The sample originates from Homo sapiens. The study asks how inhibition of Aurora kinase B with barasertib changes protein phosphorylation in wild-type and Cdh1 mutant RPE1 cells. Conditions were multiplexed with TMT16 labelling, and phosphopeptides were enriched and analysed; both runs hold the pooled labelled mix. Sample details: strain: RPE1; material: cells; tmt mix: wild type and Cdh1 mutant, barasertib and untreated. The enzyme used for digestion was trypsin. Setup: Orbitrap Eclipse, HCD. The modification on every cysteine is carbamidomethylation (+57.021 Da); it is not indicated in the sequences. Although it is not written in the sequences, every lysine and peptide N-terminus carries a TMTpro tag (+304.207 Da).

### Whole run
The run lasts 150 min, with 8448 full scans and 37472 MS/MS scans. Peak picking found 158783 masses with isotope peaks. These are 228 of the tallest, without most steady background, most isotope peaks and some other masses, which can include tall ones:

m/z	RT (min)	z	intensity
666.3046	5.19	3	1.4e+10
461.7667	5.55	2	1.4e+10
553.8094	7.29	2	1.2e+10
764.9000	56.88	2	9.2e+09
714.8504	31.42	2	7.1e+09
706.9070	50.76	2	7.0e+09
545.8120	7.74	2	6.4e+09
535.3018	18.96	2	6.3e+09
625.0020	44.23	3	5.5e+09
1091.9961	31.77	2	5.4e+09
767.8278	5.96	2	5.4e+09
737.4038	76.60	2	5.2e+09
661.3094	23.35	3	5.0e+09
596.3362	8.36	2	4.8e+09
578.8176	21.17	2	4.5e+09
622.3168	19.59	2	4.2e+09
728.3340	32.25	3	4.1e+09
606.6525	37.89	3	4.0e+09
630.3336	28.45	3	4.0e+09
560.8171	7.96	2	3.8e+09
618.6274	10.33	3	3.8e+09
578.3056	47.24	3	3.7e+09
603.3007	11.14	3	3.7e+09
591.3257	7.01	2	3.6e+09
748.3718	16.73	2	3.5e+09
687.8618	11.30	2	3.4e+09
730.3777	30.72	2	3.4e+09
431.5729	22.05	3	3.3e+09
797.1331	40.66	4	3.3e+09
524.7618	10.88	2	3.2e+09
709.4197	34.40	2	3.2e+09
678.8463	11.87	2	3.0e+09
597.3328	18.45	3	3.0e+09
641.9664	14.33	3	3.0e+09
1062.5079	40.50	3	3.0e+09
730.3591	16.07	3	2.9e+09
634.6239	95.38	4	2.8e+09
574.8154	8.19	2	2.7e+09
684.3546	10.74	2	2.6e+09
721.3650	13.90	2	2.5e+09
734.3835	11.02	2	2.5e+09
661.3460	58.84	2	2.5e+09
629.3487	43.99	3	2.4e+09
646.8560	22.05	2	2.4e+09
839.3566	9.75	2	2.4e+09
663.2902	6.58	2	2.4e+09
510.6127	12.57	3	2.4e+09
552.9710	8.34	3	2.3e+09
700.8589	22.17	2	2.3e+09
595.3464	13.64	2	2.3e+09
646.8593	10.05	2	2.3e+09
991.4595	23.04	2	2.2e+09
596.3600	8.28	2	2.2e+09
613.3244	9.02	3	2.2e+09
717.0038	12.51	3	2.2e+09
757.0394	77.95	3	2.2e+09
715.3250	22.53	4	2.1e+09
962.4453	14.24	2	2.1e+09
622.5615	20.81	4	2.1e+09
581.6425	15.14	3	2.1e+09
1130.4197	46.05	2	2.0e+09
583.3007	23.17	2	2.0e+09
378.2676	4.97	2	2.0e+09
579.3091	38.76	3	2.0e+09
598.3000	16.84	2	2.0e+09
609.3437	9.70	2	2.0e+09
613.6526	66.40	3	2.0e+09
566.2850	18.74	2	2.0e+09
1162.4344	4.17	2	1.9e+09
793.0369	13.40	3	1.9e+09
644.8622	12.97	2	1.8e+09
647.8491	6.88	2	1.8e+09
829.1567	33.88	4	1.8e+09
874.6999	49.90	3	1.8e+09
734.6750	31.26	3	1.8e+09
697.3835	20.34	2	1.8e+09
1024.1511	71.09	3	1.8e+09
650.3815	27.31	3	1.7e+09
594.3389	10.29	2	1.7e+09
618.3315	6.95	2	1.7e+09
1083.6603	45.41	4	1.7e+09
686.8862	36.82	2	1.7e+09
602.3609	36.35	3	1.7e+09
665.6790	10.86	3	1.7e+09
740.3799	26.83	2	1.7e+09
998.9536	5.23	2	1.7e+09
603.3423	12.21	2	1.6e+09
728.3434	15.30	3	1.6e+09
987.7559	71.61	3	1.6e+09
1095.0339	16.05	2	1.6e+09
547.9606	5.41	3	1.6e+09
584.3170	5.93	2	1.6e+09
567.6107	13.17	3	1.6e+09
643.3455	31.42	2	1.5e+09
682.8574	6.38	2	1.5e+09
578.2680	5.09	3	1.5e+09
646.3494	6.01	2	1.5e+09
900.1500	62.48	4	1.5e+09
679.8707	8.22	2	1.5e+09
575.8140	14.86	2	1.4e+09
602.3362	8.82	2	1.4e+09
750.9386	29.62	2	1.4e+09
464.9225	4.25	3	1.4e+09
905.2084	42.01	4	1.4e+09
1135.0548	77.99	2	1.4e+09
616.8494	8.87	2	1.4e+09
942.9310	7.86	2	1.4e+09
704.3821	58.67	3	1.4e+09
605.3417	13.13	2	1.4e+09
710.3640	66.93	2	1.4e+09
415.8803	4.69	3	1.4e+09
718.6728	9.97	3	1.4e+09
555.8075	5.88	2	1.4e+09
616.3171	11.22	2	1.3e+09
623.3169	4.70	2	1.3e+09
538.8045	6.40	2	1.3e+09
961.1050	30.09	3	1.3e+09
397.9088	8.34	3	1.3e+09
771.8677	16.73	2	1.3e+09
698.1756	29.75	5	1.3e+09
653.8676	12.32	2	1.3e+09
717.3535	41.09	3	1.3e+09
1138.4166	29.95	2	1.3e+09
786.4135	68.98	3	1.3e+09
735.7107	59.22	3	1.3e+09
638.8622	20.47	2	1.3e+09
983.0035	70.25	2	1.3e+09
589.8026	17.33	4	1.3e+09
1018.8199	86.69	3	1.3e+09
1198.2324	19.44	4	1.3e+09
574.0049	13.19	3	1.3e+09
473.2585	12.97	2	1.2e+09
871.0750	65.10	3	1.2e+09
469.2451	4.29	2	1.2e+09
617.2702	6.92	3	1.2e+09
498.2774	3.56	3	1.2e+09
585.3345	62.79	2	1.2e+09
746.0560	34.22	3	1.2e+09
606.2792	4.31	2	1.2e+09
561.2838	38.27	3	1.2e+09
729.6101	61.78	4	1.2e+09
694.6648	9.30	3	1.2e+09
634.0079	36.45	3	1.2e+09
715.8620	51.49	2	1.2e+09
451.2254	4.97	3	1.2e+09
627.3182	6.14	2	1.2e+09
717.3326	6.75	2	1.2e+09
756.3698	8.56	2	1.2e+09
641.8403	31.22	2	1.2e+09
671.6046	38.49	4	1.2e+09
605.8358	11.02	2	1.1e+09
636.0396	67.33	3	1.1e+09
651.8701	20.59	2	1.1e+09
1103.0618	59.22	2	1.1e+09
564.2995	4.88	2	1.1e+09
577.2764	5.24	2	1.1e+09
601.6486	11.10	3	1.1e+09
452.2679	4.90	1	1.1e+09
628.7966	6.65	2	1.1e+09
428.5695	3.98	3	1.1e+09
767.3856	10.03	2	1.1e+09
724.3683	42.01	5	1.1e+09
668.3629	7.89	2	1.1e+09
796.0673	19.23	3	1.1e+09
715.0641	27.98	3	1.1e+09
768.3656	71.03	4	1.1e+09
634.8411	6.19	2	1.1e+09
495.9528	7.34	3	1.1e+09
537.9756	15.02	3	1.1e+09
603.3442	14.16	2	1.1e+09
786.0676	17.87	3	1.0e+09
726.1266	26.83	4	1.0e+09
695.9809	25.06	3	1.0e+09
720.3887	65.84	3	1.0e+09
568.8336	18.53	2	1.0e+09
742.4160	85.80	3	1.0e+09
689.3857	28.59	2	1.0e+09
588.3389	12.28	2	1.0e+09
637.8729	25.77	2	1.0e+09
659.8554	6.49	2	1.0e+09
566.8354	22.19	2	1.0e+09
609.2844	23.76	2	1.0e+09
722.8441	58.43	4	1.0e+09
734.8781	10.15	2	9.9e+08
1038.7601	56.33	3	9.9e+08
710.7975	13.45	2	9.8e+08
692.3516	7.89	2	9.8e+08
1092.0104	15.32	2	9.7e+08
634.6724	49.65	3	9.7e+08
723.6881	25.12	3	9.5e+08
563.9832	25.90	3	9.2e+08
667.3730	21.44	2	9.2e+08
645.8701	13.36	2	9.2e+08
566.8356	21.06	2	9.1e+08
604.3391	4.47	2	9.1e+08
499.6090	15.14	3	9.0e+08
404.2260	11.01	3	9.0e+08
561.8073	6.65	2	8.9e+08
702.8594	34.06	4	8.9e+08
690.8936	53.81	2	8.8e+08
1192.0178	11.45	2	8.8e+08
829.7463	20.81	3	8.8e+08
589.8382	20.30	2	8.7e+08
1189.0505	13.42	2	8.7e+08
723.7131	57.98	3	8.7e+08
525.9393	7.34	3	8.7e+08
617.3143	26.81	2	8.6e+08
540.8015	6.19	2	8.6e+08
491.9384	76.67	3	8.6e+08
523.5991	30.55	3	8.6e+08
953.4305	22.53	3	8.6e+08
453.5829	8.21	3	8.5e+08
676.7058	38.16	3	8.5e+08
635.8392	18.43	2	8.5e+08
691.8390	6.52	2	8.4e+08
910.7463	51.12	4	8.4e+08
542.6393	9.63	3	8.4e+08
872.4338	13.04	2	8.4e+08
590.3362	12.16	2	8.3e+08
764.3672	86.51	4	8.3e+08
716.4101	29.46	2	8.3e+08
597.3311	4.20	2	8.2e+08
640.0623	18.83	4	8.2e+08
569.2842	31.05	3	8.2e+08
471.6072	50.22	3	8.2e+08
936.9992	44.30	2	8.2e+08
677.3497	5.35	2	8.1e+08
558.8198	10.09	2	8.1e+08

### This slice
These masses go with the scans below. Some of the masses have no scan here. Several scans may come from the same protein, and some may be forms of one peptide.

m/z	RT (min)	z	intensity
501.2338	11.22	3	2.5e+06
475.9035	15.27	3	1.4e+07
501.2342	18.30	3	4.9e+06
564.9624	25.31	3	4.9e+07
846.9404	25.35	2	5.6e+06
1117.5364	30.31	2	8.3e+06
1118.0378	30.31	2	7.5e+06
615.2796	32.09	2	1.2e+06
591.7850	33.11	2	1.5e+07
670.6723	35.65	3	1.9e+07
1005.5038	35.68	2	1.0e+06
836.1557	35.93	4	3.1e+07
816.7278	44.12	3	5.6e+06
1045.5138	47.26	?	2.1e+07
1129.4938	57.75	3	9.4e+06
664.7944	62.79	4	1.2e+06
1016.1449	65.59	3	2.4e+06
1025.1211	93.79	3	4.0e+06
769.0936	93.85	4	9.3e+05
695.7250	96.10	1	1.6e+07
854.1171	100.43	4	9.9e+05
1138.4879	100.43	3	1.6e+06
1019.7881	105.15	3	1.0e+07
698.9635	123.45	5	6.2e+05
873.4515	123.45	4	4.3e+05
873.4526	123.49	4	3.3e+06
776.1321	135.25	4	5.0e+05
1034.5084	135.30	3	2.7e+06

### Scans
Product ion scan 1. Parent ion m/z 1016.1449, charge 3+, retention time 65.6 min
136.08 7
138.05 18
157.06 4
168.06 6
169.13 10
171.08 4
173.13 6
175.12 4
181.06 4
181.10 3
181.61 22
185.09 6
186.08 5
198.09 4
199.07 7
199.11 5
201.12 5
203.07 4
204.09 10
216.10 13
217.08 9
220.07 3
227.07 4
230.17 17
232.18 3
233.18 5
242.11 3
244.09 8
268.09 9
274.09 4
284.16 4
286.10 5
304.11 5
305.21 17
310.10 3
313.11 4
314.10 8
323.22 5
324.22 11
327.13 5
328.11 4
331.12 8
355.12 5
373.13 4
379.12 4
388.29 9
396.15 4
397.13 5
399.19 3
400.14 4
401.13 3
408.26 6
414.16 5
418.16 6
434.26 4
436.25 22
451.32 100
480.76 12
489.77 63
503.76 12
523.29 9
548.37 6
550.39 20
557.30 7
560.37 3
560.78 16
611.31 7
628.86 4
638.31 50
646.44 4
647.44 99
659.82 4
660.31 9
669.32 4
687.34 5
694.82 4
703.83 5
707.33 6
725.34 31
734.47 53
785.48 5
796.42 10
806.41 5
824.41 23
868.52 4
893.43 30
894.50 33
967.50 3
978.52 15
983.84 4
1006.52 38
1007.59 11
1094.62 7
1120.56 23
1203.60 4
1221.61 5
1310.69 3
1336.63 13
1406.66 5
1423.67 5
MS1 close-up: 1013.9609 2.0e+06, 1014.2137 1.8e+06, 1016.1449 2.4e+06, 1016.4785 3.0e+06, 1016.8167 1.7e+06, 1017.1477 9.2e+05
Explained peaks:
- y1 +K, 451.32
- y2 +V, 550.39
- y3 +P, 647.44
- y3²⁺, 324.22
- y4 +S, 734.47
- y5 +C, 894.50
- y6 +L, 1007.59
- y7 +S, 1094.62
- y9 +DT, 1310.69
- b1 +M, 436.25
- b2 +S, 523.29
- b3 +D, 638.31
- b4 +S, 725.34
- b5 +V, 824.41
- b4-H2O, 707.33
- b5-H2O, 806.41
- b6-H3PO4, 893.43
- b7-H3PO4, 1006.52
- b8-H3PO4, 1120.56
- b9-H3PO4, 1221.61
- b10-H3PO4, 1336.63
- b11-H3PO4, 1423.67
- a1, 408.26
- a5, 796.42
- SL-CO internal, 173.13
- SP internal, 185.09
- NT-H2O internal, 198.09
- TD-H2O internal, 199.07
- SL internal, 201.12
- SD internal, 203.07
- NT internal, 216.10
- TD internal, 217.08
- QD internal, 244.09
- SPV internal, 284.16
- TDS-H2O internal, 286.10
- TDS internal, 304.11
- NTD-H2O internal, 313.11
- NTD internal, 331.12
- NTDS internal, 418.16
- cleaved tag, 305.21
Best match: MSDSVS[+79.9663]LNTDSSQDTSLCSPVK
P(correct): 0.99
Not ruled out: none close
Source protein: Erbin (ERBIN, Q96RT1)

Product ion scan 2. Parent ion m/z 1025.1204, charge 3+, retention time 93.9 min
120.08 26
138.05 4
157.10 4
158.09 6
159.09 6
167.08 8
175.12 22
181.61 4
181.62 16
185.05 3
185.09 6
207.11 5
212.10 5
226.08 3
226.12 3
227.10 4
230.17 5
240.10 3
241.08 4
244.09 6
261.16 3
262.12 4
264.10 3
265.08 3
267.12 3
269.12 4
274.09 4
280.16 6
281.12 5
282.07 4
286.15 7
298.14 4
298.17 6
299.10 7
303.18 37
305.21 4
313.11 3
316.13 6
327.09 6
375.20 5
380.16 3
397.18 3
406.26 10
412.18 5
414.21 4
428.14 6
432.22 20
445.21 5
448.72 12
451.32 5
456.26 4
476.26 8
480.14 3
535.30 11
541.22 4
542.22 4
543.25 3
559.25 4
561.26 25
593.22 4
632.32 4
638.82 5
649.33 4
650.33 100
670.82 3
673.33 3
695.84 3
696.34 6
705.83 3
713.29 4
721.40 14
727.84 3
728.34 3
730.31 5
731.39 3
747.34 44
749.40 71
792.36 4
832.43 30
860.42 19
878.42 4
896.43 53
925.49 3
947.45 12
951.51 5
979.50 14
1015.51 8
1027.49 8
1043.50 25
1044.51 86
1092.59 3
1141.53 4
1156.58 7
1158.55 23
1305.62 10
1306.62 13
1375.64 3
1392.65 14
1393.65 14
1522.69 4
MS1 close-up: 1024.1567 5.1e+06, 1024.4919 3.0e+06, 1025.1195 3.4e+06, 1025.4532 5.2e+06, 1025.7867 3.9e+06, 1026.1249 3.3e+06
Explained peaks:
- y1 +R, 175.12
- y2 +Q, 303.18
- y3 +E, 432.22
- y4 +E, 561.26
- y5 +W, 747.34
- y6 +L, 860.42
- y7 +S, 947.45
- y8 +P, 1044.51
- y9 +N, 1158.55
- y10 +F, 1305.62
- y11 +S, 1392.65
- b1 +T, 406.26
- b2 +E, 535.30
- b3 +D, 650.33
- b4 +V, 749.40
- b5 +M[+15.9949], 896.43
- b6 +F, 1043.50
- b7 +I, 1156.58
- y1-NH3, 158.09
- y2-NH3, 286.15
- y3-H2O, 414.21
- y4-H2O, 543.25
- y5-NH3, 730.31
- y8-NH3, 1027.49
- y9-NH3, 1141.53
- b3-H2O, 632.32
- b4-H2O, 731.39
- b5-CH4SO, 832.43
- b5-H2O, 878.42
- b6-CH4SO, 979.50
- b7-CH4SO, 1092.59
- a4, 721.40
- a6, 1015.51
- PS-CO internal, 157.10
- PS-H2O internal, 167.08
- PS internal, 185.09
- NP internal, 212.10
- NE-H2O internal, 226.08
- NE internal, 244.09
- FI internal, 261.16
- FN internal, 262.12
- PSL-H2O internal, 280.16
- PSL internal, 298.17
- WE internal, 316.13
- Imm-F, 120.08
- Imm-W, 159.09
- cleaved tag, 305.21
- y10 isotope, 1306.62
- y11 isotope, 1393.65
Best match: TEDVM[+15.9949]FIS[+79.9663]DNESFNPSLWEEQR
P(correct): 0.99
Not ruled out: none close
Source protein: Erbin (ERBIN, Q96RT1)

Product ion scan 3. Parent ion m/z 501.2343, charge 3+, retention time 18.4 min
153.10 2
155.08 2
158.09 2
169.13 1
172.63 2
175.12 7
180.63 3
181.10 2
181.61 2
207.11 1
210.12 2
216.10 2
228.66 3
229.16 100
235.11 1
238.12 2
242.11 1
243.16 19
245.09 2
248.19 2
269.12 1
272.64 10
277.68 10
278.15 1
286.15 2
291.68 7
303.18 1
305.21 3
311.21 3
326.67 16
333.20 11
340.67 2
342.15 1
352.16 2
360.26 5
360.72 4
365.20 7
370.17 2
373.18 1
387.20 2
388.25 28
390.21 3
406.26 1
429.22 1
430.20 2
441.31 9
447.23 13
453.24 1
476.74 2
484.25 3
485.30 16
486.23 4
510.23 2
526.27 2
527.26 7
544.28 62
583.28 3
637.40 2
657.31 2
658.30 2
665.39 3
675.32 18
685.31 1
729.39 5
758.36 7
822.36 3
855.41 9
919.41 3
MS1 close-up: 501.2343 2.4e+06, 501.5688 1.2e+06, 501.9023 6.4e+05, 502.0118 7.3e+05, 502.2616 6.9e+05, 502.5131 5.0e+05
Explained peaks:
- y1 +R, 175.12
- y2 +Q, 303.18
- y3 +S, 390.21
- y4 +G, 447.23
- y5 +P, 544.28
- y5²⁺, 272.64
- y6 +M, 675.32
- y7 +M[+15.9949], 822.36
- y8 +P, 919.41
- b1 +T[+79.9663], 486.23
- b2 +P, 583.28
- y1-NH3, 158.09
- y2-NH3, 286.15
- y3-NH3, 373.18
- y4-H2O, 429.22
- y4-NH3, 430.20
- y5-H2O, 526.27
- y5-NH3, 527.26
- y6-H2O, 657.31
- y6-NH3, 658.30
- y7-CH4SO, 758.36
- y8-CH4SO, 855.41
- b2-H3PO4, 485.30
- b4-H3PO4, 729.39
- PGS internal, 242.11
- PPM[+15.9949] internal, 342.15
- PGSQ internal, 370.17
- cleaved tag, 305.21
Best match: T[+79.9663]PPM[+15.9949]MPGSQR
P(correct): 0.99
Not ruled out: none close
Source protein: Erbin (ERBIN, Q96RT1)

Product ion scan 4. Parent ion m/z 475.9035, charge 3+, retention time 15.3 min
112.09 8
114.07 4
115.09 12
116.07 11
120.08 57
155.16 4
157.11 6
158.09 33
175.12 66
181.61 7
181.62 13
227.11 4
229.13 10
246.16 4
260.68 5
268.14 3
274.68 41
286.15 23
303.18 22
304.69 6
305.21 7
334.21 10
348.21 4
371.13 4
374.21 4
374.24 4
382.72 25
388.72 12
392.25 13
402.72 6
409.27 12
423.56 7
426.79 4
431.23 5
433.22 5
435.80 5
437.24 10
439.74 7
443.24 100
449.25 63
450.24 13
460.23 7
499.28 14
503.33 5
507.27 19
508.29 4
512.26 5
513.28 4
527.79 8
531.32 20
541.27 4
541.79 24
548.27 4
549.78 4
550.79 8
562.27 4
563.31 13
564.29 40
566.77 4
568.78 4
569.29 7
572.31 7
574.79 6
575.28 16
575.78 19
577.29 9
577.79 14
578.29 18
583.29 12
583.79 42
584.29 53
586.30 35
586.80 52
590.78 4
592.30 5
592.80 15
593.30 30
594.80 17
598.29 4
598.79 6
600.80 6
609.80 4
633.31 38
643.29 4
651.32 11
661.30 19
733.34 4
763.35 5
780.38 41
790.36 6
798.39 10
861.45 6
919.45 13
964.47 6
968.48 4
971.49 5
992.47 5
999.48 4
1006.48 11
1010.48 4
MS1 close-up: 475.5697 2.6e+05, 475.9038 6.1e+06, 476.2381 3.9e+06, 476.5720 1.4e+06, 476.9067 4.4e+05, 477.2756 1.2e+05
Explained peaks:
- y1 +R, 175.12
- y2 +A, 246.16
- y3 +G, 303.18
- y4 +F, 450.24
- y5 +G, 507.27
- y6 +G, 564.29
- b1 +S, 392.25
- b2²⁺ +R, 274.68
- b3²⁺ +F, 348.21
- b7²⁺, 562.27
- b8²⁺ +G, 590.78
- y1-H2O, 157.11
- y1-NH3, 158.09
- y2-NH3, 229.13
- y3-NH3, 286.15
- y4-NH3, 433.22
- y7-H3PO4, 633.31
- y8-H3PO4, 780.38
- b2-NH3, 531.32
- b4-H3PO4²⁺, 382.72
- b6-H3PO4²⁺, 439.74
- b7-H3PO4²⁺, 513.28
- b8-H3PO4²⁺, 541.79
- parent-H3PO4³⁺, 443.24
- Imm-R-NH3, 112.09
- Imm-F, 120.08
- cleaved tag, 305.21
Best match: SRFS[+79.9663]GGFGAR
P(correct): 0.99
Not ruled out: none close
Source protein: ATP-dependent RNA helicase DDX3X (DDX3X, O00571)

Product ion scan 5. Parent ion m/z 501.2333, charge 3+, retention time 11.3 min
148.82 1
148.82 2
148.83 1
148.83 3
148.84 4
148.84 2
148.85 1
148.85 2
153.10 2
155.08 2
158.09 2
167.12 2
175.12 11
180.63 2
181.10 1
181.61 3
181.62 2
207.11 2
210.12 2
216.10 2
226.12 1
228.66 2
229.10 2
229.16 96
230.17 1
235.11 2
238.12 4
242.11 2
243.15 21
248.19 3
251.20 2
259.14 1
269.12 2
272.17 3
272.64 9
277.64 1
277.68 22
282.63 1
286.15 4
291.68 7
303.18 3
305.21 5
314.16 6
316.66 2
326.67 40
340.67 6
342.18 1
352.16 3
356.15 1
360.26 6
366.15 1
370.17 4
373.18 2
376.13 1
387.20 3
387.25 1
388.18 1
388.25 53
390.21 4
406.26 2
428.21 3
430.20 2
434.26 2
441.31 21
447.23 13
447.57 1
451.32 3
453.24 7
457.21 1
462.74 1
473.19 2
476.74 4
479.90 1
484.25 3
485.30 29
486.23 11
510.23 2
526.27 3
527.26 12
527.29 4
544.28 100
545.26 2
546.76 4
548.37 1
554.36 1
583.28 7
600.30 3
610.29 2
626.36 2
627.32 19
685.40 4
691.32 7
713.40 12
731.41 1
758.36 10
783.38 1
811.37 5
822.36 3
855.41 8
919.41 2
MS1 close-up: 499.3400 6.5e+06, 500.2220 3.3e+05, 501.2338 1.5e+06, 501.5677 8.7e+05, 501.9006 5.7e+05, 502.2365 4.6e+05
Same precursor as scan 3, but 7 min earlier. A modification may sit on another residue here, which would move the fragments between the two sites. Shared peaks include scan 3's y1, y2, y3, y4, y5, y5²⁺, y7 and y8.
Explained peaks:
- y1 +R, 175.12
- y2 +Q, 303.18
- y3 +S, 390.21
- y4 +G, 447.23
- y5 +P, 544.28
- y5²⁺, 272.64
- y6 +M[+15.9949], 691.32
- y7 +M, 822.36
- y8 +P, 919.41
- b1 +T[+79.9663], 486.23
- b2 +P, 583.28
- b4 +PM, 811.37
- y1-NH3, 158.09
- y2-NH3, 286.15
- y3-NH3, 373.18
- y4-NH3, 430.20
- y5-H2O, 526.27
- y5-NH3, 527.26
- y6-CH4SO, 627.32
- y7-CH4SO, 758.36
- y8-CH4SO, 855.41
- b2-H3PO4, 485.30
- b4-H3PO4, 713.40
- a4, 783.38
- parent-CH4SO³⁺, 479.90
- PGS internal, 242.11
- PGSQ internal, 370.17
- PMM[+15.9949] internal, 376.13
- PPMM[+15.9949] internal, 473.19
- cleaved tag, 305.21
Best match: T[+79.9663]PPMM[+15.9949]PGSQR
P(correct): 0.99
Not ruled out: none close
Source protein: Erbin (ERBIN, Q96RT1)

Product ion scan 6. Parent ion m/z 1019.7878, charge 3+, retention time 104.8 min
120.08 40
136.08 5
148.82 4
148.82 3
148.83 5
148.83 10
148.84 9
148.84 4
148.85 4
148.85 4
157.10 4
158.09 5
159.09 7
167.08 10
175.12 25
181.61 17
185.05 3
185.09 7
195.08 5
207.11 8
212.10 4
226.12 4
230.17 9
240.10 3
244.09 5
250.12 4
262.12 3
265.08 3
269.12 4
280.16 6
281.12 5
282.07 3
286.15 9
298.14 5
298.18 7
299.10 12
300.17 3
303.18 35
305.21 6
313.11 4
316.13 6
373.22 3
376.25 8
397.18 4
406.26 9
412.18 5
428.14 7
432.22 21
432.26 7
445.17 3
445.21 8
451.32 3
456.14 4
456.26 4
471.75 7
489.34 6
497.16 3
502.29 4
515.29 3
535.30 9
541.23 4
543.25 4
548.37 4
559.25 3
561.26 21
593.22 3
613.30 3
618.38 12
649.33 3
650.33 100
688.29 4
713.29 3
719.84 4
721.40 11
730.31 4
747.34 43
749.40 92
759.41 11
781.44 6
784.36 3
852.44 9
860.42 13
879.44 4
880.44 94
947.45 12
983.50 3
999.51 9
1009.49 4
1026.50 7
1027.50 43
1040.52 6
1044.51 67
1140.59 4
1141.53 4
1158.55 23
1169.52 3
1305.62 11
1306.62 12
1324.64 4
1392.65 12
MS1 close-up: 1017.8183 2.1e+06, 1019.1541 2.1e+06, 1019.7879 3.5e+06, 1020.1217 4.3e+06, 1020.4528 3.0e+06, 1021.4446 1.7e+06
Relative to scan 2, the neutral mass is about 16.00 Da lighter. The peaks in common include scan 2's y4, y5, y6, y7, y8, y9, y10 and y11. Moved by the same mass: that scan's b5 to 880.44, b6 to 1027.50, b7 to 1140.59.
Explained peaks:
- y1 +R, 175.12
- y2 +Q, 303.18
- y3 +E, 432.22
- y4 +E, 561.26
- y5 +W, 747.34
- y6 +L, 860.42
- y7 +S, 947.45
- y8 +P, 1044.51
- y9 +N, 1158.55
- y10 +F, 1305.62
- y11 +S, 1392.65
- b1 +T, 406.26
- b2 +E, 535.30
- b3 +D, 650.33
- b4 +V, 749.40
- b5 +M, 880.44
- b6 +F, 1027.50
- b7 +I, 1140.59
- y1-NH3, 158.09
- y2-NH3, 286.15
- y4-H2O, 543.25
- y5-NH3, 730.31
- y8-H2O, 1026.50
- y9-NH3, 1141.53
- b6-H2O, 1009.49
- b9-H3PO4, 1324.64
- a4, 721.40
- a5, 852.44
- a6, 999.51
- PS-CO internal, 157.10
- PS-H2O internal, 167.08
- PS internal, 185.09
- NP internal, 212.10
- NE internal, 244.09
- FN internal, 262.12
- PSL-H2O internal, 280.16
- PSL internal, 298.18
- LW internal, 300.17
- WE internal, 316.13
- WEE internal, 445.17
- PSLWE internal, 613.30
- Imm-F, 120.08
- Imm-W, 159.09
- cleaved tag, 305.21
- y10 isotope, 1306.62
Best match: TEDVMFIS[+79.9663]DNESFNPSLWEEQR
P(correct): 0.99
Not ruled out: none close
Source protein: Erbin (ERBIN, Q96RT1)

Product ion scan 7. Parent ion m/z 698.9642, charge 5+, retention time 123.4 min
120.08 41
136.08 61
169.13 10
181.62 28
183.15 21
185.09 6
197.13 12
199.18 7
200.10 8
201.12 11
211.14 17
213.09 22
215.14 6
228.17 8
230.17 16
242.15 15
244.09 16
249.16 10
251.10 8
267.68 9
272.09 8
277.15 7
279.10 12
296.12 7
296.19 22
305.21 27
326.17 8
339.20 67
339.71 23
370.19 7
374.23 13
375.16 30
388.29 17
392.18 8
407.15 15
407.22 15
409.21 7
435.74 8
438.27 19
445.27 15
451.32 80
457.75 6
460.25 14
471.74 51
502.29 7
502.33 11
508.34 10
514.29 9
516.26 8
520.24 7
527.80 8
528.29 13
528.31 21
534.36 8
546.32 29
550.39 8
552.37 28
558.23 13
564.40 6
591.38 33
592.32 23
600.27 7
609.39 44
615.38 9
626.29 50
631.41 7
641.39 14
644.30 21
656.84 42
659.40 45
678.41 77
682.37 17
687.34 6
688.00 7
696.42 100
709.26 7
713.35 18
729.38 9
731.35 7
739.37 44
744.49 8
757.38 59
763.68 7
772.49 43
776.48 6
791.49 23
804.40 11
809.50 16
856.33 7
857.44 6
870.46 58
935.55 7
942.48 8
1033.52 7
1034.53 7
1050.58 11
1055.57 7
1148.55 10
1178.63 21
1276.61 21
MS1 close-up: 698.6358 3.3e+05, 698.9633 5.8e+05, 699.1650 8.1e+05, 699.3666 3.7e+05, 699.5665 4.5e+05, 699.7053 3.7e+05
Explained peaks:
- y1 +K, 451.32
- y2 +T, 552.37
- y3 +G, 609.39
- y4 +S, 696.42
- y5 +I, 809.50
- b3 +S[+79.9663]AT, 644.30
- b4 +L, 757.38
- b5 +L, 870.46
- b6 +Y, 1033.52
- b7 +D, 1148.55
- b8 +Q, 1276.61
- y2-H2O, 534.36
- y2-H2O²⁺, 267.68
- y3-H2O, 591.38
- y3-H2O²⁺, 296.19
- y4-H2O, 678.41
- y4-H2O²⁺, 339.71
- y5-H2O, 791.49
- b2-H3PO4, 445.27
- b3-H3PO4, 546.32
- b3-H2O, 626.29
- b4-H3PO4, 659.40
- b4-H2O, 739.37
- b5-H3PO4, 772.49
- b6-H3PO4, 935.55
- b7-H3PO4, 1050.58
- b8-H3PO4, 1178.63
- a4, 729.38
- PL-CO internal, 183.15
- TL-H2O internal, 197.13
- IS internal, 201.12
- PL internal, 211.14
- TL internal, 215.14
- LQ internal, 242.15
- DQ internal, 244.09
- LY-CO internal, 249.16
- YD-CO internal, 251.10
- LY internal, 277.15
- YD internal, 279.10
- QPL internal, 339.20
- LYD internal, 392.18
- YDQ internal, 407.15
- PLQV internal, 438.27
- LYDQ internal, 520.24
- Imm-F, 120.08
- Imm-Y, 136.08
- cleaved tag, 305.21
- b6 isotope, 1034.53
Best match: S[+79.9663]ATLLYDQPLQVFTGSSSSSDLISGTK
P(correct): 0.90
Not ruled out: none close
Source protein: Erbin (ERBIN, Q96RT1)

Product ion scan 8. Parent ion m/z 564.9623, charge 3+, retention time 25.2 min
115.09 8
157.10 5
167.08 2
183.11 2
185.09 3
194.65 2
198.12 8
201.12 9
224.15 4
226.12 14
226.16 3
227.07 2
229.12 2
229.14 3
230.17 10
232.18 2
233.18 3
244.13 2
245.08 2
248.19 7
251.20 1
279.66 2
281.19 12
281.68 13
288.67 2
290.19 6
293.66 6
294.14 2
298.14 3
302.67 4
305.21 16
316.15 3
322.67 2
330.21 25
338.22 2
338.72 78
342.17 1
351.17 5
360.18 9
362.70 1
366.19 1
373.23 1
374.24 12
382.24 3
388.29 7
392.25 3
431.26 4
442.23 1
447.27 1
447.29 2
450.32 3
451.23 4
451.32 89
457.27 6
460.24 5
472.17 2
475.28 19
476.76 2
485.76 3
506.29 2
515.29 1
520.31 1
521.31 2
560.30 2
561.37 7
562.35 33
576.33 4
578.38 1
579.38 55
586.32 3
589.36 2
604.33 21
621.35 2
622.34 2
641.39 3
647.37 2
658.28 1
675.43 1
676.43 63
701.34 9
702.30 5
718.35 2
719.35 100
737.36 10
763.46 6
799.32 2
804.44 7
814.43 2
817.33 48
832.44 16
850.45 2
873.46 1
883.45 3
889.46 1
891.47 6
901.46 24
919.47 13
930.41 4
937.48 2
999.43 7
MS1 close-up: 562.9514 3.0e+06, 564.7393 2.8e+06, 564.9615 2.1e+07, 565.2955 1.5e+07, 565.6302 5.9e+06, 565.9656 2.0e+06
Explained peaks:
- y1 +K, 451.32
- y1²⁺, 226.16
- y2 +Q, 579.38
- y2²⁺, 290.19
- y3 +P, 676.43
- y3²⁺, 338.72
- y4 +S, 763.46
- y4²⁺, 382.24
- b1 +S, 392.25
- b3 +T[+79.9663]E, 702.30
- b4 +D, 817.33
- b5 +L, 930.41
- y2-H2O, 561.37
- y2-NH3, 562.35
- y2-NH3²⁺, 281.68
- y3-NH3²⁺, 330.21
- y4-H2O²⁺, 373.23
- b2-H3PO4, 475.28
- b3-H3PO4, 604.33
- b4-H3PO4, 719.35
- b4-H2O, 799.32
- b5-H3PO4, 832.44
- b6-H3PO4, 919.47
- b6-H2O, 999.43
- SP-CO internal, 157.10
- SP-H2O internal, 167.08
- LS-H2O internal, 183.11
- SP internal, 185.09
- PQ-CO internal, 198.12
- LS internal, 201.12
- PQ internal, 226.12
- ED-H2O internal, 227.07
- DL internal, 229.12
- ED internal, 245.08
- DLS-H2O internal, 298.14
- DLS internal, 316.15
- cleaved tag, 305.21
Best match: ST[+79.9663]EDLSPQK
P(correct): 0.90
Not ruled out: S[+79.9663]TEDLSPQK (0.10)
The site of the modification is ambiguous.
Source protein: Erbin (ERBIN, Q96RT1)

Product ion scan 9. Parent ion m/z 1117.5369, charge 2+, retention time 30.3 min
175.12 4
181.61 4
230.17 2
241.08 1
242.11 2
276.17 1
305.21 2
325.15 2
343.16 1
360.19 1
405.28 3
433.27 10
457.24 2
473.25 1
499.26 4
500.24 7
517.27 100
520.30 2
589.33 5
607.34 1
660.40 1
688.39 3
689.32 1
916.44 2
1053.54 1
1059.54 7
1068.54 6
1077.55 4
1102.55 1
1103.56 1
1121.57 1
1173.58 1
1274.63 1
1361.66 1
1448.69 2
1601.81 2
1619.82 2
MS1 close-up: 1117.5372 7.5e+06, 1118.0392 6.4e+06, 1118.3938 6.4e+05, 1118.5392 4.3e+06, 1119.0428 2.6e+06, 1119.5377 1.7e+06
Explained peaks:
- y1 +R, 175.12
- y2 +T, 276.17
- y5 +PGS, 517.27
- y7 +GD, 689.32
- y9 +NL, 916.44
- y11 +SV, 1102.55
- y12 +A, 1173.58
- y13 +T, 1274.63
- y14 +S, 1361.66
- y15 +S, 1448.69
- b1 +Q, 433.27
- b2 +S, 520.30
- y5-H2O, 499.26
- y5-NH3, 500.24
- b3-H3PO4, 589.33
- b4-H3PO4, 688.39
- b9-H3PO4, 1121.57
- b14-H3PO4, 1619.82
- a1, 405.28
- parent-H3PO4²⁺, 1068.54
- PGS internal, 242.11
- PGST internal, 343.16
- cleaved tag, 305.21
Best match: QSS[+79.9663]VSSTASVNLGDPGSTR
P(correct): 0.85
Not ruled out: QSSVS[+79.9663]STASVNLGDPGSTR (0.10)
The site of the modification is ambiguous.
Source protein: Erbin (ERBIN, Q96RT1)

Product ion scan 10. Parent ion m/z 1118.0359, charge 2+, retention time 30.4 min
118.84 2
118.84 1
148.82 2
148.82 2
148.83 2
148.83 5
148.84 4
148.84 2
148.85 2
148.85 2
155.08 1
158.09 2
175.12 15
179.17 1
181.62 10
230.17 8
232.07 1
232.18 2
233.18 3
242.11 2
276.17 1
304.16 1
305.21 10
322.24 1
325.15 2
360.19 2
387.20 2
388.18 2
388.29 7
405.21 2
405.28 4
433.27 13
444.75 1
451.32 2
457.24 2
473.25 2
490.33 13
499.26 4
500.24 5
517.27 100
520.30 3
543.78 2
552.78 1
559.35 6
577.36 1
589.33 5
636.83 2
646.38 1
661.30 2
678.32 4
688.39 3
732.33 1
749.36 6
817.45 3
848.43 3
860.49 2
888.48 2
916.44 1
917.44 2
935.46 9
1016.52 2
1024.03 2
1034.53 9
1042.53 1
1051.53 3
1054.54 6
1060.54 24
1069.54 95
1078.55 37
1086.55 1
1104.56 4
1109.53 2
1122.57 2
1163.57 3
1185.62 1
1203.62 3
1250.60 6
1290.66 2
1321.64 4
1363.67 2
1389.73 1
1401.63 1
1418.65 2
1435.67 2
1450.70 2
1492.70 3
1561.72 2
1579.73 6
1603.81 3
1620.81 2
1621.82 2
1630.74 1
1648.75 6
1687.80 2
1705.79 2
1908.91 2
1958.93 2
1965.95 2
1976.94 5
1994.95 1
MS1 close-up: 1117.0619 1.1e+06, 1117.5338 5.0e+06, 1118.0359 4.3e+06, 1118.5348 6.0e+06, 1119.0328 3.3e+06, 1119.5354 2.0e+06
Explained peaks:
- y1 +R, 175.12
- y2 +T, 276.17
- y5 +PGS, 517.27
- y9, 916.44
- b1 +Q, 433.27
- b2 +S, 520.30
- y1-NH3, 158.09
- y5-H2O, 499.26
- y5-NH3, 500.24
- b3-H3PO4, 589.33
- b4-H3PO4, 688.39
- a1, 405.28
- PGS internal, 242.11
- cleaved tag, 305.21
- y9 isotope, 917.44
Best match: QSS[+79.9663]VSSTASVNLGDPGSTR picked at isotope +1
P(correct): 0.45
Not ruled out: QSSVSS[+79.9663]TASVNLGDPGSTR picked at isotope +1 (0.15); QSSVS[+79.9663]STASVNLGDPGSTR picked at isotope +1 (0.15); QSSVSST[+79.9663]ASVNLGDPGSTR picked at isotope +1 (0.05); something unlisted (0.20)
The site of the modification is ambiguous.
Source protein: Erbin (ERBIN, Q96RT1)

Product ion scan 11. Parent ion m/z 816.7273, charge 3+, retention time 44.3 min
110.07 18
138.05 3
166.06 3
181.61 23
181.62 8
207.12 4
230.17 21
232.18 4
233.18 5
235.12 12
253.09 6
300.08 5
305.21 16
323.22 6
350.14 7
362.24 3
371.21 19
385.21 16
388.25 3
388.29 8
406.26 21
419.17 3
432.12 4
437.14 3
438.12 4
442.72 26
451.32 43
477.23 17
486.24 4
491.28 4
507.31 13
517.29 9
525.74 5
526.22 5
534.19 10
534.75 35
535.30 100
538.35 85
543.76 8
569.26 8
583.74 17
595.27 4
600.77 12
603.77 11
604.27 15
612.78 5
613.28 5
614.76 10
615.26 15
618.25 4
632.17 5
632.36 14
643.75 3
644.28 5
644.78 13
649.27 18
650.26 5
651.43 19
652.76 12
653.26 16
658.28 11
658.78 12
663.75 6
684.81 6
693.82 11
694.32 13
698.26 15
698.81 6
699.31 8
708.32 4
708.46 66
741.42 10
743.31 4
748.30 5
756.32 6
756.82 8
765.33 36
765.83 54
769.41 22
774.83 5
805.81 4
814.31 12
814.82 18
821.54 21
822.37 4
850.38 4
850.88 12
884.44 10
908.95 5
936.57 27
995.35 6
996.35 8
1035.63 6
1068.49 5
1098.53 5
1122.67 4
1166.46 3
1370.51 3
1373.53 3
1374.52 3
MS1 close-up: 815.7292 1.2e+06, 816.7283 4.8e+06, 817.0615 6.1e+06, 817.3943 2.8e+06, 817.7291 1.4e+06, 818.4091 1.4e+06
Explained peaks:
- y1 +K, 451.32
- y2 +S, 538.35
- y3 +I, 651.43
- y4 +G, 708.46
- y5 +L, 821.54
- y6 +D, 936.57
- y7 +V, 1035.63
- y8 +S, 1122.67
- b1 +T, 406.26
- b2 +E, 535.30
- b3 +P, 632.36
- b4 +H, 769.41
- b4²⁺, 385.21
- b5 +D, 884.44
- b5²⁺, 442.72
- b6²⁺ +S[+79.9663], 526.22
- b7 +D, 1166.46
- b7²⁺, 583.74
- b8²⁺ +C, 663.75
- b11²⁺ +SVD, 814.31
- b2-H2O, 517.29
- b6-H3PO4²⁺, 477.23
- b7-H3PO4, 1068.49
- b7-H3PO4²⁺, 534.75
- b8-H3PO4²⁺, 614.76
- b9-H3PO4²⁺, 658.28
- b9-H2O²⁺, 698.26
- b11-H3PO4²⁺, 765.33
- b13-H3PO4²⁺, 850.38
- a2, 507.31
- a4, 741.42
- PH-CO internal, 207.12
- PH internal, 235.12
- HD internal, 253.09
- PHD internal, 350.14
- PHDS[+79.9663]D internal, 632.17
- Imm-H, 110.07
- cleaved tag, 305.21
- b8-H3PO4²⁺ isotope, 615.26
- b9-H3PO4²⁺ isotope, 658.78
- b11-H3PO4²⁺ isotope, 765.83
- b11²⁺ isotope, 814.82
Best match: TEPHDS[+79.9663]DCSVDLGISK
P(correct): 0.99
Not ruled out: none close
Source protein: Erbin (ERBIN, Q96RT1)

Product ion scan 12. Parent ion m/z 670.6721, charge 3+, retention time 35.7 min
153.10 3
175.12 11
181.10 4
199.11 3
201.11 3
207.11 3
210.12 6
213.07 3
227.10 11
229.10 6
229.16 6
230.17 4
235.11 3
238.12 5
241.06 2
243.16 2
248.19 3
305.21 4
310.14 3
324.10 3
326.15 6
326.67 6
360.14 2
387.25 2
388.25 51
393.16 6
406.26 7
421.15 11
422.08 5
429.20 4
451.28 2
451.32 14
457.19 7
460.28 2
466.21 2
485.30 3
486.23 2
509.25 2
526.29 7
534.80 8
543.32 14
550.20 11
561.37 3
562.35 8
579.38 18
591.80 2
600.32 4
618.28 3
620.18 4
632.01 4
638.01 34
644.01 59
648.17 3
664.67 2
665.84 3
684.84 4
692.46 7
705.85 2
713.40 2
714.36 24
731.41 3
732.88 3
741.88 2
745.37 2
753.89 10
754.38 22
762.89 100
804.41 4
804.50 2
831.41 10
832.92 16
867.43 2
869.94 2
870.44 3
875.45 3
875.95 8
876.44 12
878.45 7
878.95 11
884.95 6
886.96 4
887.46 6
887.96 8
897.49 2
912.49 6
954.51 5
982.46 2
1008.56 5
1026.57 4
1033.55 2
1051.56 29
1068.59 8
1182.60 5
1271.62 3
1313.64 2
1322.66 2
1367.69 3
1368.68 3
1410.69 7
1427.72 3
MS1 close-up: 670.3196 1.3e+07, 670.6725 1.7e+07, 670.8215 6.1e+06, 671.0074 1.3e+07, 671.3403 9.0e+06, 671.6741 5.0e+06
Relative to scan 3, the neutral mass is about 508.31 Da heavier. Shared peaks include that scan's b1 and y1. Shifted by that mass: scan 3's y8 to 1427.72 (y13 here).
Explained peaks:
- y1 +R, 175.12
- y5, 543.32
- y10, 1068.59
- y10²⁺, 534.80
- y11²⁺ +M, 600.32
- y12²⁺ +M, 665.84
- y13 +P, 1427.72
- y13²⁺, 714.36
- y14²⁺ +P, 762.89
- b1 +T[+79.9663], 486.23
- y8-NH3, 897.49
- y9-NH3, 954.51
- y10-NH3, 1051.56
- y10-NH3²⁺, 526.29
- y11-NH3, 1182.60
- y11-NH3²⁺, 591.80
- y12-NH3, 1313.64
- y13-NH3, 1410.69
- y13-NH3²⁺, 705.85
- y14-H2O²⁺, 753.89
- y14-NH3²⁺, 754.38
- b2-H3PO4, 485.30
- b4-H3PO4, 713.40
- parent-H3PO4³⁺, 638.01
- parent-H2O³⁺, 664.67
- PPM internal, 326.15
- PMM internal, 360.14
- PPMM internal, 457.19
- cleaved tag, 305.21
Best match: T[+79.9663]PPMMPGSQRPLSAR
P(correct): 0.99
Not ruled out: none close
Source protein: Erbin (ERBIN, Q96RT1)

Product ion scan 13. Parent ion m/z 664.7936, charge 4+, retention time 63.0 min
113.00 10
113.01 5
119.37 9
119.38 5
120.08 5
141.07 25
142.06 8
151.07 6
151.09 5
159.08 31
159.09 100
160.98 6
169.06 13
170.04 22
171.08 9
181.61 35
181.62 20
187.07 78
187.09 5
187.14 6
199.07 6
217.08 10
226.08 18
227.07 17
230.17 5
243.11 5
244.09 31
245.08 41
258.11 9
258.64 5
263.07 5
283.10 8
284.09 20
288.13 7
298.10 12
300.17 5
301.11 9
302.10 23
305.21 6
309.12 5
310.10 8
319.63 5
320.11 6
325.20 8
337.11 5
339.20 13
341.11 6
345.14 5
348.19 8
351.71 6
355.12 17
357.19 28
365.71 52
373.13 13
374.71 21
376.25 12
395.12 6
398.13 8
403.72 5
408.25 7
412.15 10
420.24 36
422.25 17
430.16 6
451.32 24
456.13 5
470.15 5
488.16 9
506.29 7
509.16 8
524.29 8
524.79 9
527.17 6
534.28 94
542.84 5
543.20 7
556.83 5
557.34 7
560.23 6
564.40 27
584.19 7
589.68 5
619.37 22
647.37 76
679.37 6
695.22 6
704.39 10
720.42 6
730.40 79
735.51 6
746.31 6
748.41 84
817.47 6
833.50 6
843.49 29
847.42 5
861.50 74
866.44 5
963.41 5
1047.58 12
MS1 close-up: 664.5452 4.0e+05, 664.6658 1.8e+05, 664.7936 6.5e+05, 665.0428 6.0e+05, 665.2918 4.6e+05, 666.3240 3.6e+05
Explained peaks: none made
Best match: no peptide assigned

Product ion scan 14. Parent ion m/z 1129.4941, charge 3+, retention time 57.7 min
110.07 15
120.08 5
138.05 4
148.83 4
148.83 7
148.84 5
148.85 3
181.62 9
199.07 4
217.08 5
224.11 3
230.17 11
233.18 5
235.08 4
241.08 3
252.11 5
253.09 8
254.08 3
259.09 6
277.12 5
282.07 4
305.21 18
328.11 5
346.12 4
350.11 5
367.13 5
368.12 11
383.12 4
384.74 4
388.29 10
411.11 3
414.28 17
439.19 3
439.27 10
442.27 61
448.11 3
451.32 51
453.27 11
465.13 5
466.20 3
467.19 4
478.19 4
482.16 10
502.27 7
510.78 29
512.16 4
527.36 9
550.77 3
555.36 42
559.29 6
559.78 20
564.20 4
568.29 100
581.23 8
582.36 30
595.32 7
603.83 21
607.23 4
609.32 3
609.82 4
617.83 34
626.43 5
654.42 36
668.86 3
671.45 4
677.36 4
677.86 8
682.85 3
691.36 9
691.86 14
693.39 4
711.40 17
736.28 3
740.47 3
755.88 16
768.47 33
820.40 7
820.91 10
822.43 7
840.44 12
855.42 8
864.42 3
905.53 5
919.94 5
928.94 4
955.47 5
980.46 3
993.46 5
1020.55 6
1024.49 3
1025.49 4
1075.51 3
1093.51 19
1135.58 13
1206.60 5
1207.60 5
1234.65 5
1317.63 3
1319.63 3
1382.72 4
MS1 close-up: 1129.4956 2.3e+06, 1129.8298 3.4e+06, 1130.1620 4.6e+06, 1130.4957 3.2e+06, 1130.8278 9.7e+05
Explained peaks:
- y1 +K, 451.32
- y2 +M, 582.36
- y3 +E, 711.40
- y4 +E, 840.44
- y5 +D, 955.47
- b1 +H, 442.27
- b2 +I, 555.36
- b3 +V, 654.42
- b4 +N, 768.47
- b4²⁺, 384.74
- b5 +H, 905.53
- b5²⁺, 453.27
- b6 +D, 1020.55
- b6²⁺, 510.78
- b7 +D, 1135.58
- b7²⁺, 568.29
- b8 +V, 1234.65
- b8²⁺, 617.83
- b9²⁺ +F, 691.36
- b10²⁺ +E, 755.88
- b11²⁺ +E, 820.40
- y3-H2O, 693.39
- y4-H2O, 822.43
- y6-H3PO4, 1024.49
- b6-NH3²⁺, 502.27
- b7-H2O²⁺, 559.29
- b7-NH3²⁺, 559.78
- b9-NH3²⁺, 682.85
- a1, 414.28
- a2, 527.36
- a3, 626.43
- a4, 740.47
- ES-H2O internal, 199.07
- ES internal, 217.08
- NH-CO internal, 224.11
- EE-H2O internal, 241.08
- NH internal, 252.11
- HD internal, 253.09
- EE internal, 259.09
- FE internal, 277.12
- EES-H2O internal, 328.11
- EES internal, 346.12
- NHD internal, 367.13
- HDD internal, 368.12
- VNHD internal, 466.20
- HDDV internal, 467.19
- NHDD internal, 482.16
- Imm-H, 110.07
- Imm-F, 120.08
- cleaved tag, 305.21
- b9²⁺ isotope, 691.86
- b11²⁺ isotope, 820.91
- y6-H3PO4 isotope, 1025.49
Best match: HIVNHDDVFEESEELS[+79.9663]S[+79.9663]DEEMK
P(correct): 0.60
Not ruled out: HIVNHDDVFEES[+79.9663]EELSS[+79.9663]DEEMK (0.25); HIVNHDDVFEES[+79.9663]EELS[+79.9663]SDEEMK (0.10)
The site of the modification is ambiguous.
Source protein: Erbin (ERBIN, Q96RT1)

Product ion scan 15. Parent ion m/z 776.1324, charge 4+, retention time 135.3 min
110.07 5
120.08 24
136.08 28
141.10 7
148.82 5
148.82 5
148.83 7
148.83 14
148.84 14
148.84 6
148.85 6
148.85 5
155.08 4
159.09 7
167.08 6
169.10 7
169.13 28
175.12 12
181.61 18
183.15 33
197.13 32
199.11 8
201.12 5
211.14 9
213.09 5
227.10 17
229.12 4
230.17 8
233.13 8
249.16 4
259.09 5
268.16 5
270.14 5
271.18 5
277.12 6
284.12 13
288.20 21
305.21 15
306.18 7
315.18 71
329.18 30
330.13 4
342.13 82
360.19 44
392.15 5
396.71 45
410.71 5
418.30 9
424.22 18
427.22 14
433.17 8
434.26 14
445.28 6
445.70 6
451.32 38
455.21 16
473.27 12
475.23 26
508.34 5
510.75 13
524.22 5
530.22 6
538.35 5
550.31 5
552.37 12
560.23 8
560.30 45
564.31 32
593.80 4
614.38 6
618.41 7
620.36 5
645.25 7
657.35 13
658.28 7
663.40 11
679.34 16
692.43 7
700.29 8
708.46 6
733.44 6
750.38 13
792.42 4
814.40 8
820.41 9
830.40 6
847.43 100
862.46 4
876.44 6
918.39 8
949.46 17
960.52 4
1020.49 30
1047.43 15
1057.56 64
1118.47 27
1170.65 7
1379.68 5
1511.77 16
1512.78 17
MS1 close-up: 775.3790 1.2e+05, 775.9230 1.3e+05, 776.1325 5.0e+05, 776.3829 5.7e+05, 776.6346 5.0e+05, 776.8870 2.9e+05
Explained peaks:
- y1 +R, 175.12
- y2 +L, 288.20
- y4 +FE, 564.31
- y5 +D, 679.34
- y6 +A, 750.38
- y7 +P, 847.43
- y7²⁺, 424.22
- y8 +I, 960.52
- y9 +P, 1057.56
- y10 +I, 1170.65
- y13 +PED, 1511.77
- b1 +E, 434.26
- b3 +GS[+79.9663], 658.28
- b5 +PY, 918.39
- b6 +E, 1047.43
- b7 +A, 1118.47
- y2-NH3, 271.18
- y7-NH3, 830.40
- b3-H3PO4, 560.30
- b4-H3PO4, 657.35
- b5-H3PO4, 820.41
- b6-H3PO4, 949.46
- b7-H3PO4, 1020.49
- b10-H3PO4, 1379.68
- APV internal, 268.16
- PAD internal, 284.12
- PED internal, 342.13
- PVY internal, 360.19
- DFE internal, 392.15
- IPED internal, 455.21
- PVYI internal, 473.27
- PADFE internal, 560.23
- Imm-F, 120.08
- Imm-Y, 136.08
- cleaved tag, 305.21
- y13 isotope, 1512.78
Best match: EGS[+79.9663]PYEAPVYIPEDIPIPADFELR
P(correct): 0.99
Not ruled out: none close
Source protein: Histone-lysine N-methyltransferase PRDM16 (PRDM16, Q9HAZ2)

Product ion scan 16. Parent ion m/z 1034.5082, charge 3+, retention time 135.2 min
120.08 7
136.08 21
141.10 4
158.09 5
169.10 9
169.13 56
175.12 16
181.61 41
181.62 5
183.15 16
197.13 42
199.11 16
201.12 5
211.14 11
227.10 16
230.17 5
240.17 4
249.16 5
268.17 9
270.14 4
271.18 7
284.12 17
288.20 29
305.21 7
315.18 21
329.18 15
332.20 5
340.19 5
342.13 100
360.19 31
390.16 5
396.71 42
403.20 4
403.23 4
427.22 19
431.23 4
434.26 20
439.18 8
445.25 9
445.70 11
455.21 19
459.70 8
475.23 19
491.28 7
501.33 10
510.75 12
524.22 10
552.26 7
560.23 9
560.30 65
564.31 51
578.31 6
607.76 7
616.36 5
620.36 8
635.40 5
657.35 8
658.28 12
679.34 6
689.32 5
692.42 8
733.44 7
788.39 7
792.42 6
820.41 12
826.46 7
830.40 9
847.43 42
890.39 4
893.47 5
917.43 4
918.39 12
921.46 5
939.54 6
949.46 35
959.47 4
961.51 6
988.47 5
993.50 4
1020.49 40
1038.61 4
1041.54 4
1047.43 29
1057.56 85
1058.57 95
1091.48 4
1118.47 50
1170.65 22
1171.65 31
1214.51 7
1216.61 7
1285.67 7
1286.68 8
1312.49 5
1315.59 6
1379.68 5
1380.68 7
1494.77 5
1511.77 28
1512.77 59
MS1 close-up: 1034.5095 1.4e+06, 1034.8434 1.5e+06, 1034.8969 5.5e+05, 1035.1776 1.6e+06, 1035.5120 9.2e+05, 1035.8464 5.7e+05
Same neutral mass as scan 15, at another charge and at about the same time. Shared peaks include that scan's y1, y2, y4, y5, y7, y9, y10 and y13.
Explained peaks:
- y1 +R, 175.12
- y2 +L, 288.20
- y4 +FE, 564.31
- y5 +D, 679.34
- y7 +PA, 847.43
- y9 +PI, 1057.56
- y10 +I, 1170.65
- y11 +D, 1285.67
- y13 +PE, 1511.77
- b1 +E, 434.26
- b2 +G, 491.28
- b3 +S[+79.9663], 658.28
- b5 +PY, 918.39
- b6 +E, 1047.43
- b7 +A, 1118.47
- y1-NH3, 158.09
- y2-NH3, 271.18
- y7-NH3, 830.40
- b3-H3PO4, 560.30
- b4-H3PO4, 657.35
- b5-H3PO4, 820.41
- b6-H3PO4, 949.46
- b7-H3PO4, 1020.49
- b9-H3PO4, 1216.61
- b10-H3PO4, 1379.68
- a5, 890.39
- APV internal, 268.17
- PAD internal, 284.12
- IPE internal, 340.19
- PED internal, 342.13
- PVY internal, 360.19
- PYE internal, 390.16
- APVY internal, 431.23
- IPED internal, 455.21
- PEDIP internal, 552.26
- PADFE internal, 560.23
- Imm-F, 120.08
- Imm-Y, 136.08
- cleaved tag, 305.21
- y9 isotope, 1058.57
- y10 isotope, 1171.65
- y11 isotope, 1286.68
- b10-H3PO4 isotope, 1380.68
Best match: EGS[+79.9663]PYEAPVYIPEDIPIPADFELR
P(correct): 0.99
Not ruled out: none close
Source protein: Histone-lysine N-methyltransferase PRDM16 (PRDM16, Q9HAZ2)

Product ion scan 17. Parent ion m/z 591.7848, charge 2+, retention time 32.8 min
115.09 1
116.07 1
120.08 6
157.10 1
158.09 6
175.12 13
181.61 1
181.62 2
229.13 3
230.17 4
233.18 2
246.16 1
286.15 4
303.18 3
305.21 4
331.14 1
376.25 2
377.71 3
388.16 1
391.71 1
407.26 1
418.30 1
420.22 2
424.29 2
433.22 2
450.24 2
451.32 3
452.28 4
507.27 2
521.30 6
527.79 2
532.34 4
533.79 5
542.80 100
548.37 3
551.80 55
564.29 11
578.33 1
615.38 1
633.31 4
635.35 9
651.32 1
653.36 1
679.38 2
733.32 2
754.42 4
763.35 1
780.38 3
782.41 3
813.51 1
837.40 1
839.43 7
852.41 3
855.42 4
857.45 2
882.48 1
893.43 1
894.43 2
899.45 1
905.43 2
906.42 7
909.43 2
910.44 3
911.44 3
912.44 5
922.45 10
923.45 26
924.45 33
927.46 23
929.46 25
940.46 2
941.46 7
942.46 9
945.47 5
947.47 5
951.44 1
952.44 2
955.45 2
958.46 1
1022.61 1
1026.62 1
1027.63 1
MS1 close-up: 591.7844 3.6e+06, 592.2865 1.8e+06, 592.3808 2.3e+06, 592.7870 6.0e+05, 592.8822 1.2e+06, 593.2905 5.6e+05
Compared with scan 4, this peptide measures about 243.13 Da lighter. The peaks in common include that scan's y1, y2, y3, y4, y5 and y6.
Explained peaks:
- y1 +R, 175.12
- y2 +A, 246.16
- y3 +G, 303.18
- y4 +F, 450.24
- y5 +G, 507.27
- y6 +G, 564.29
- b1 +F, 452.28
- b4 +S[+79.9663]GG, 733.32
- y1-NH3, 158.09
- y2-NH3, 229.13
- y3-NH3, 286.15
- y4-NH3, 433.22
- y7-H3PO4, 633.31
- b2-H3PO4, 521.30
- b3-H3PO4, 578.33
- b4-H3PO4, 635.35
- b5-H3PO4, 782.41
- b6-H3PO4, 839.43
- a1, 424.29
- parent-H3PO4²⁺, 542.80
- Imm-F, 120.08
- cleaved tag, 305.21
Best match: FS[+79.9663]GGFGAR
P(correct): 0.99
Not ruled out: none close
Source protein: ATP-dependent RNA helicase DDX3X (DDX3X, O00571) (or a close relative)

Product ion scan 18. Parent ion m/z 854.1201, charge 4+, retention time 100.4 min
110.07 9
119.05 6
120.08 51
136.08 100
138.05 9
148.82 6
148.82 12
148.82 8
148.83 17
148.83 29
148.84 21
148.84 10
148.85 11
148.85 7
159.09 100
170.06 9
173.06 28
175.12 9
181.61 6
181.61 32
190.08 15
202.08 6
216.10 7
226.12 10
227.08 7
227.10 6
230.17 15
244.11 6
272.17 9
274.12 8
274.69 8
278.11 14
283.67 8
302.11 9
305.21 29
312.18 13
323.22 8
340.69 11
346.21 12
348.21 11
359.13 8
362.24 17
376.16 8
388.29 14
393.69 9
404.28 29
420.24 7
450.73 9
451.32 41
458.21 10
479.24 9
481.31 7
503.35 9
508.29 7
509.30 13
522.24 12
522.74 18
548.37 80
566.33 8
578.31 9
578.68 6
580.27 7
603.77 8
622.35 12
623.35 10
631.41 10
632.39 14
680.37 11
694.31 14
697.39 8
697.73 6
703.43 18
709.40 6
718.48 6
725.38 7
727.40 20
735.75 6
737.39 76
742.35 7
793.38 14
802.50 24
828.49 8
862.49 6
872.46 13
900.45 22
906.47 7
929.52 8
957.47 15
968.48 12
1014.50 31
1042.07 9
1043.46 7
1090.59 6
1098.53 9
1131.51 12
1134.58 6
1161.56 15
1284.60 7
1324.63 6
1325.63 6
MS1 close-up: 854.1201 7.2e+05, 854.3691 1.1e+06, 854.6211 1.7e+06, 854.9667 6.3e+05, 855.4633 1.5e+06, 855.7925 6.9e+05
Explained peaks:
- y2 +GN, 190.08
- y3 +W, 376.16
- b1 +G, 362.24
- b2 +F, 509.30
- b3 +G, 566.33
- b4 +G, 623.35
- b5 +G, 680.37
- b6 +G, 737.39
- b7 +Y, 900.45
- b8 +G, 957.47
- b9 +G, 1014.50
- b10 +F, 1161.56
- b11 +Y, 1324.63
- y2-NH3, 173.06
- y3-NH3, 359.13
- a2, 481.31
- a6, 709.40
- a7, 872.46
- GGY internal, 278.11
- Imm-F, 120.08
- Imm-Y, 136.08
- Imm-W, 159.09
- cleaved tag, 305.21
- b11 isotope, 1325.63
Best match: GFGGGGYGGFYNSDGYGGNYNSQGVDWWGN
P(correct): 0.90
Not ruled out: none close
Source protein: ATP-dependent RNA helicase DDX3X (DDX3X, O00571) (or a close relative)

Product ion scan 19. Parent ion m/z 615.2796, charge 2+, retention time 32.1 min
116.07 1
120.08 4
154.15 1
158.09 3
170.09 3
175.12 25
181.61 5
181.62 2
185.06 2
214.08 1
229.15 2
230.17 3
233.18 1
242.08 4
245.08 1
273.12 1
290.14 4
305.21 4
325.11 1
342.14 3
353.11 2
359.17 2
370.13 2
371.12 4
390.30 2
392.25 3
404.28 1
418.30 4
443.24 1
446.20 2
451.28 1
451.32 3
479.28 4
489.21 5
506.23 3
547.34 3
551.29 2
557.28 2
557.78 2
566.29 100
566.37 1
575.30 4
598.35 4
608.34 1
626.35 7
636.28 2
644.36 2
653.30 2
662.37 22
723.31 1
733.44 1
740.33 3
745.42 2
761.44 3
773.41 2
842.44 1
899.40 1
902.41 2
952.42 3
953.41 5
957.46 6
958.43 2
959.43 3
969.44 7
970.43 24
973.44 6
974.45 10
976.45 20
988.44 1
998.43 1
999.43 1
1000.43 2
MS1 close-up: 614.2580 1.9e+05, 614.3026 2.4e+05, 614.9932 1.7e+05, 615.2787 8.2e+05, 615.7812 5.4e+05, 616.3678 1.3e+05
Explained peaks:
- y1 +R, 175.12
- y2 +D, 290.14
- b1 +S, 392.25
- b2 +S, 479.28
- b3 +F, 626.35
- b4 +F, 773.41
- y1-NH3, 158.09
- y2-NH3, 273.12
- y3-H3PO4, 359.17
- y4-H3PO4, 506.23
- y5-H3PO4, 653.30
- y6-H3PO4, 740.33
- b3-H2O, 608.34
- b5-H3PO4, 842.44
- b6-H3PO4, 957.46
- a2, 451.28
- a3, 598.35
- a4, 745.42
- parent-H3PO4²⁺, 566.29
- Imm-F, 120.08
- cleaved tag, 305.21
Best match: SSFFS[+79.9663]DR
P(correct): 0.99
Not ruled out: none close
Source protein: ATP-dependent RNA helicase DDX3X (DDX3X, O00571)

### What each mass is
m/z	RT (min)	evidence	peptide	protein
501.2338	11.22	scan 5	T[+79.9663]PPMM[+15.9949]PGSQR	ERBIN
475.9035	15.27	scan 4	SRFS[+79.9663]GGFGAR	DDX3X
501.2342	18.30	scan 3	T[+79.9663]PPM[+15.9949]MPGSQR	ERBIN
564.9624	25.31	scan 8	ST[+79.9663]EDLSPQK (site uncertain)	ERBIN
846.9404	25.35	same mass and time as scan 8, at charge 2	ST[+79.9663]EDLSPQK (site uncertain)	ERBIN
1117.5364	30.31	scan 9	QSS[+79.9663]VSSTASVNLGDPGSTR (site uncertain)	ERBIN
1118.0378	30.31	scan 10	QSS[+79.9663]VSSTASVNLGDPGSTR picked at isotope +1 (site uncertain)	ERBIN
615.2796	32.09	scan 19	SSFFS[+79.9663]DR	DDX3X
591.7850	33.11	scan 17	FS[+79.9663]GGFGAR	DDX3X (or a close relative)
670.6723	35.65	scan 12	T[+79.9663]PPMMPGSQRPLSAR	ERBIN
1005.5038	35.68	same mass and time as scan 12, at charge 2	T[+79.9663]PPMMPGSQRPLSAR	ERBIN
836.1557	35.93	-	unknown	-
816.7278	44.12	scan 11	TEPHDS[+79.9663]DCSVDLGISK	ERBIN
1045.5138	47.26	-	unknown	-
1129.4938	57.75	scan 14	HIVNHDDVFEESEELS[+79.9663]S[+79.9663]DEEMK (site uncertain)	ERBIN
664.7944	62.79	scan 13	unknown	-
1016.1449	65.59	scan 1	MSDSVS[+79.9663]LNTDSSQDTSLCSPVK	ERBIN
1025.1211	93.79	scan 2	TEDVM[+15.9949]FIS[+79.9663]DNESFNPSLWEEQR	ERBIN
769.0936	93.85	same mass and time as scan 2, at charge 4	TEDVM[+15.9949]FIS[+79.9663]DNESFNPSLWEEQR	ERBIN
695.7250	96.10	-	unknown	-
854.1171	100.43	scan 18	GFGGGGYGGFYNSDGYGGNYNSQGVDWWGN	DDX3X (or a close relative)
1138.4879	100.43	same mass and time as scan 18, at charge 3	GFGGGGYGGFYNSDGYGGNYNSQGVDWWGN	DDX3X (or a close relative)
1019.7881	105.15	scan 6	TEDVMFIS[+79.9663]DNESFNPSLWEEQR	ERBIN
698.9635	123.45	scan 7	S[+79.9663]ATLLYDQPLQVFTGSSSSSDLISGTK	ERBIN
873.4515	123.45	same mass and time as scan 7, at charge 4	S[+79.9663]ATLLYDQPLQVFTGSSSSSDLISGTK	ERBIN
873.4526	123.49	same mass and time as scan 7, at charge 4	S[+79.9663]ATLLYDQPLQVFTGSSSSSDLISGTK	ERBIN
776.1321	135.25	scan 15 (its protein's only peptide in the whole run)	EGS[+79.9663]PYEAPVYIPEDIPIPADFELR	PRDM16 (rests on one peptide)
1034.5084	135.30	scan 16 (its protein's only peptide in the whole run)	EGS[+79.9663]PYEAPVYIPEDIPIPADFELR	PRDM16 (rests on one peptide)

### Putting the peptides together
- Scans 1, 2, 3, 5, 6, 7, 8, 9, 10, 11, 12 and 14: 9 peptides of Erbin (ERBIN, Q96RT1). These scans cover residues 433-454, 587-608, 664-685, 836-860, 915-941, 1077-1095 and 1116-1130 of its 1412 residues.
- Scans 4, 17, 18 and 19: 4 peptides of ATP-dependent RNA helicase DDX3X (DDX3X, O00571). These scans cover residues 82-88, 591-600 and 633-662 of its 662 residues. 2 of the peptides could also come from a close relative.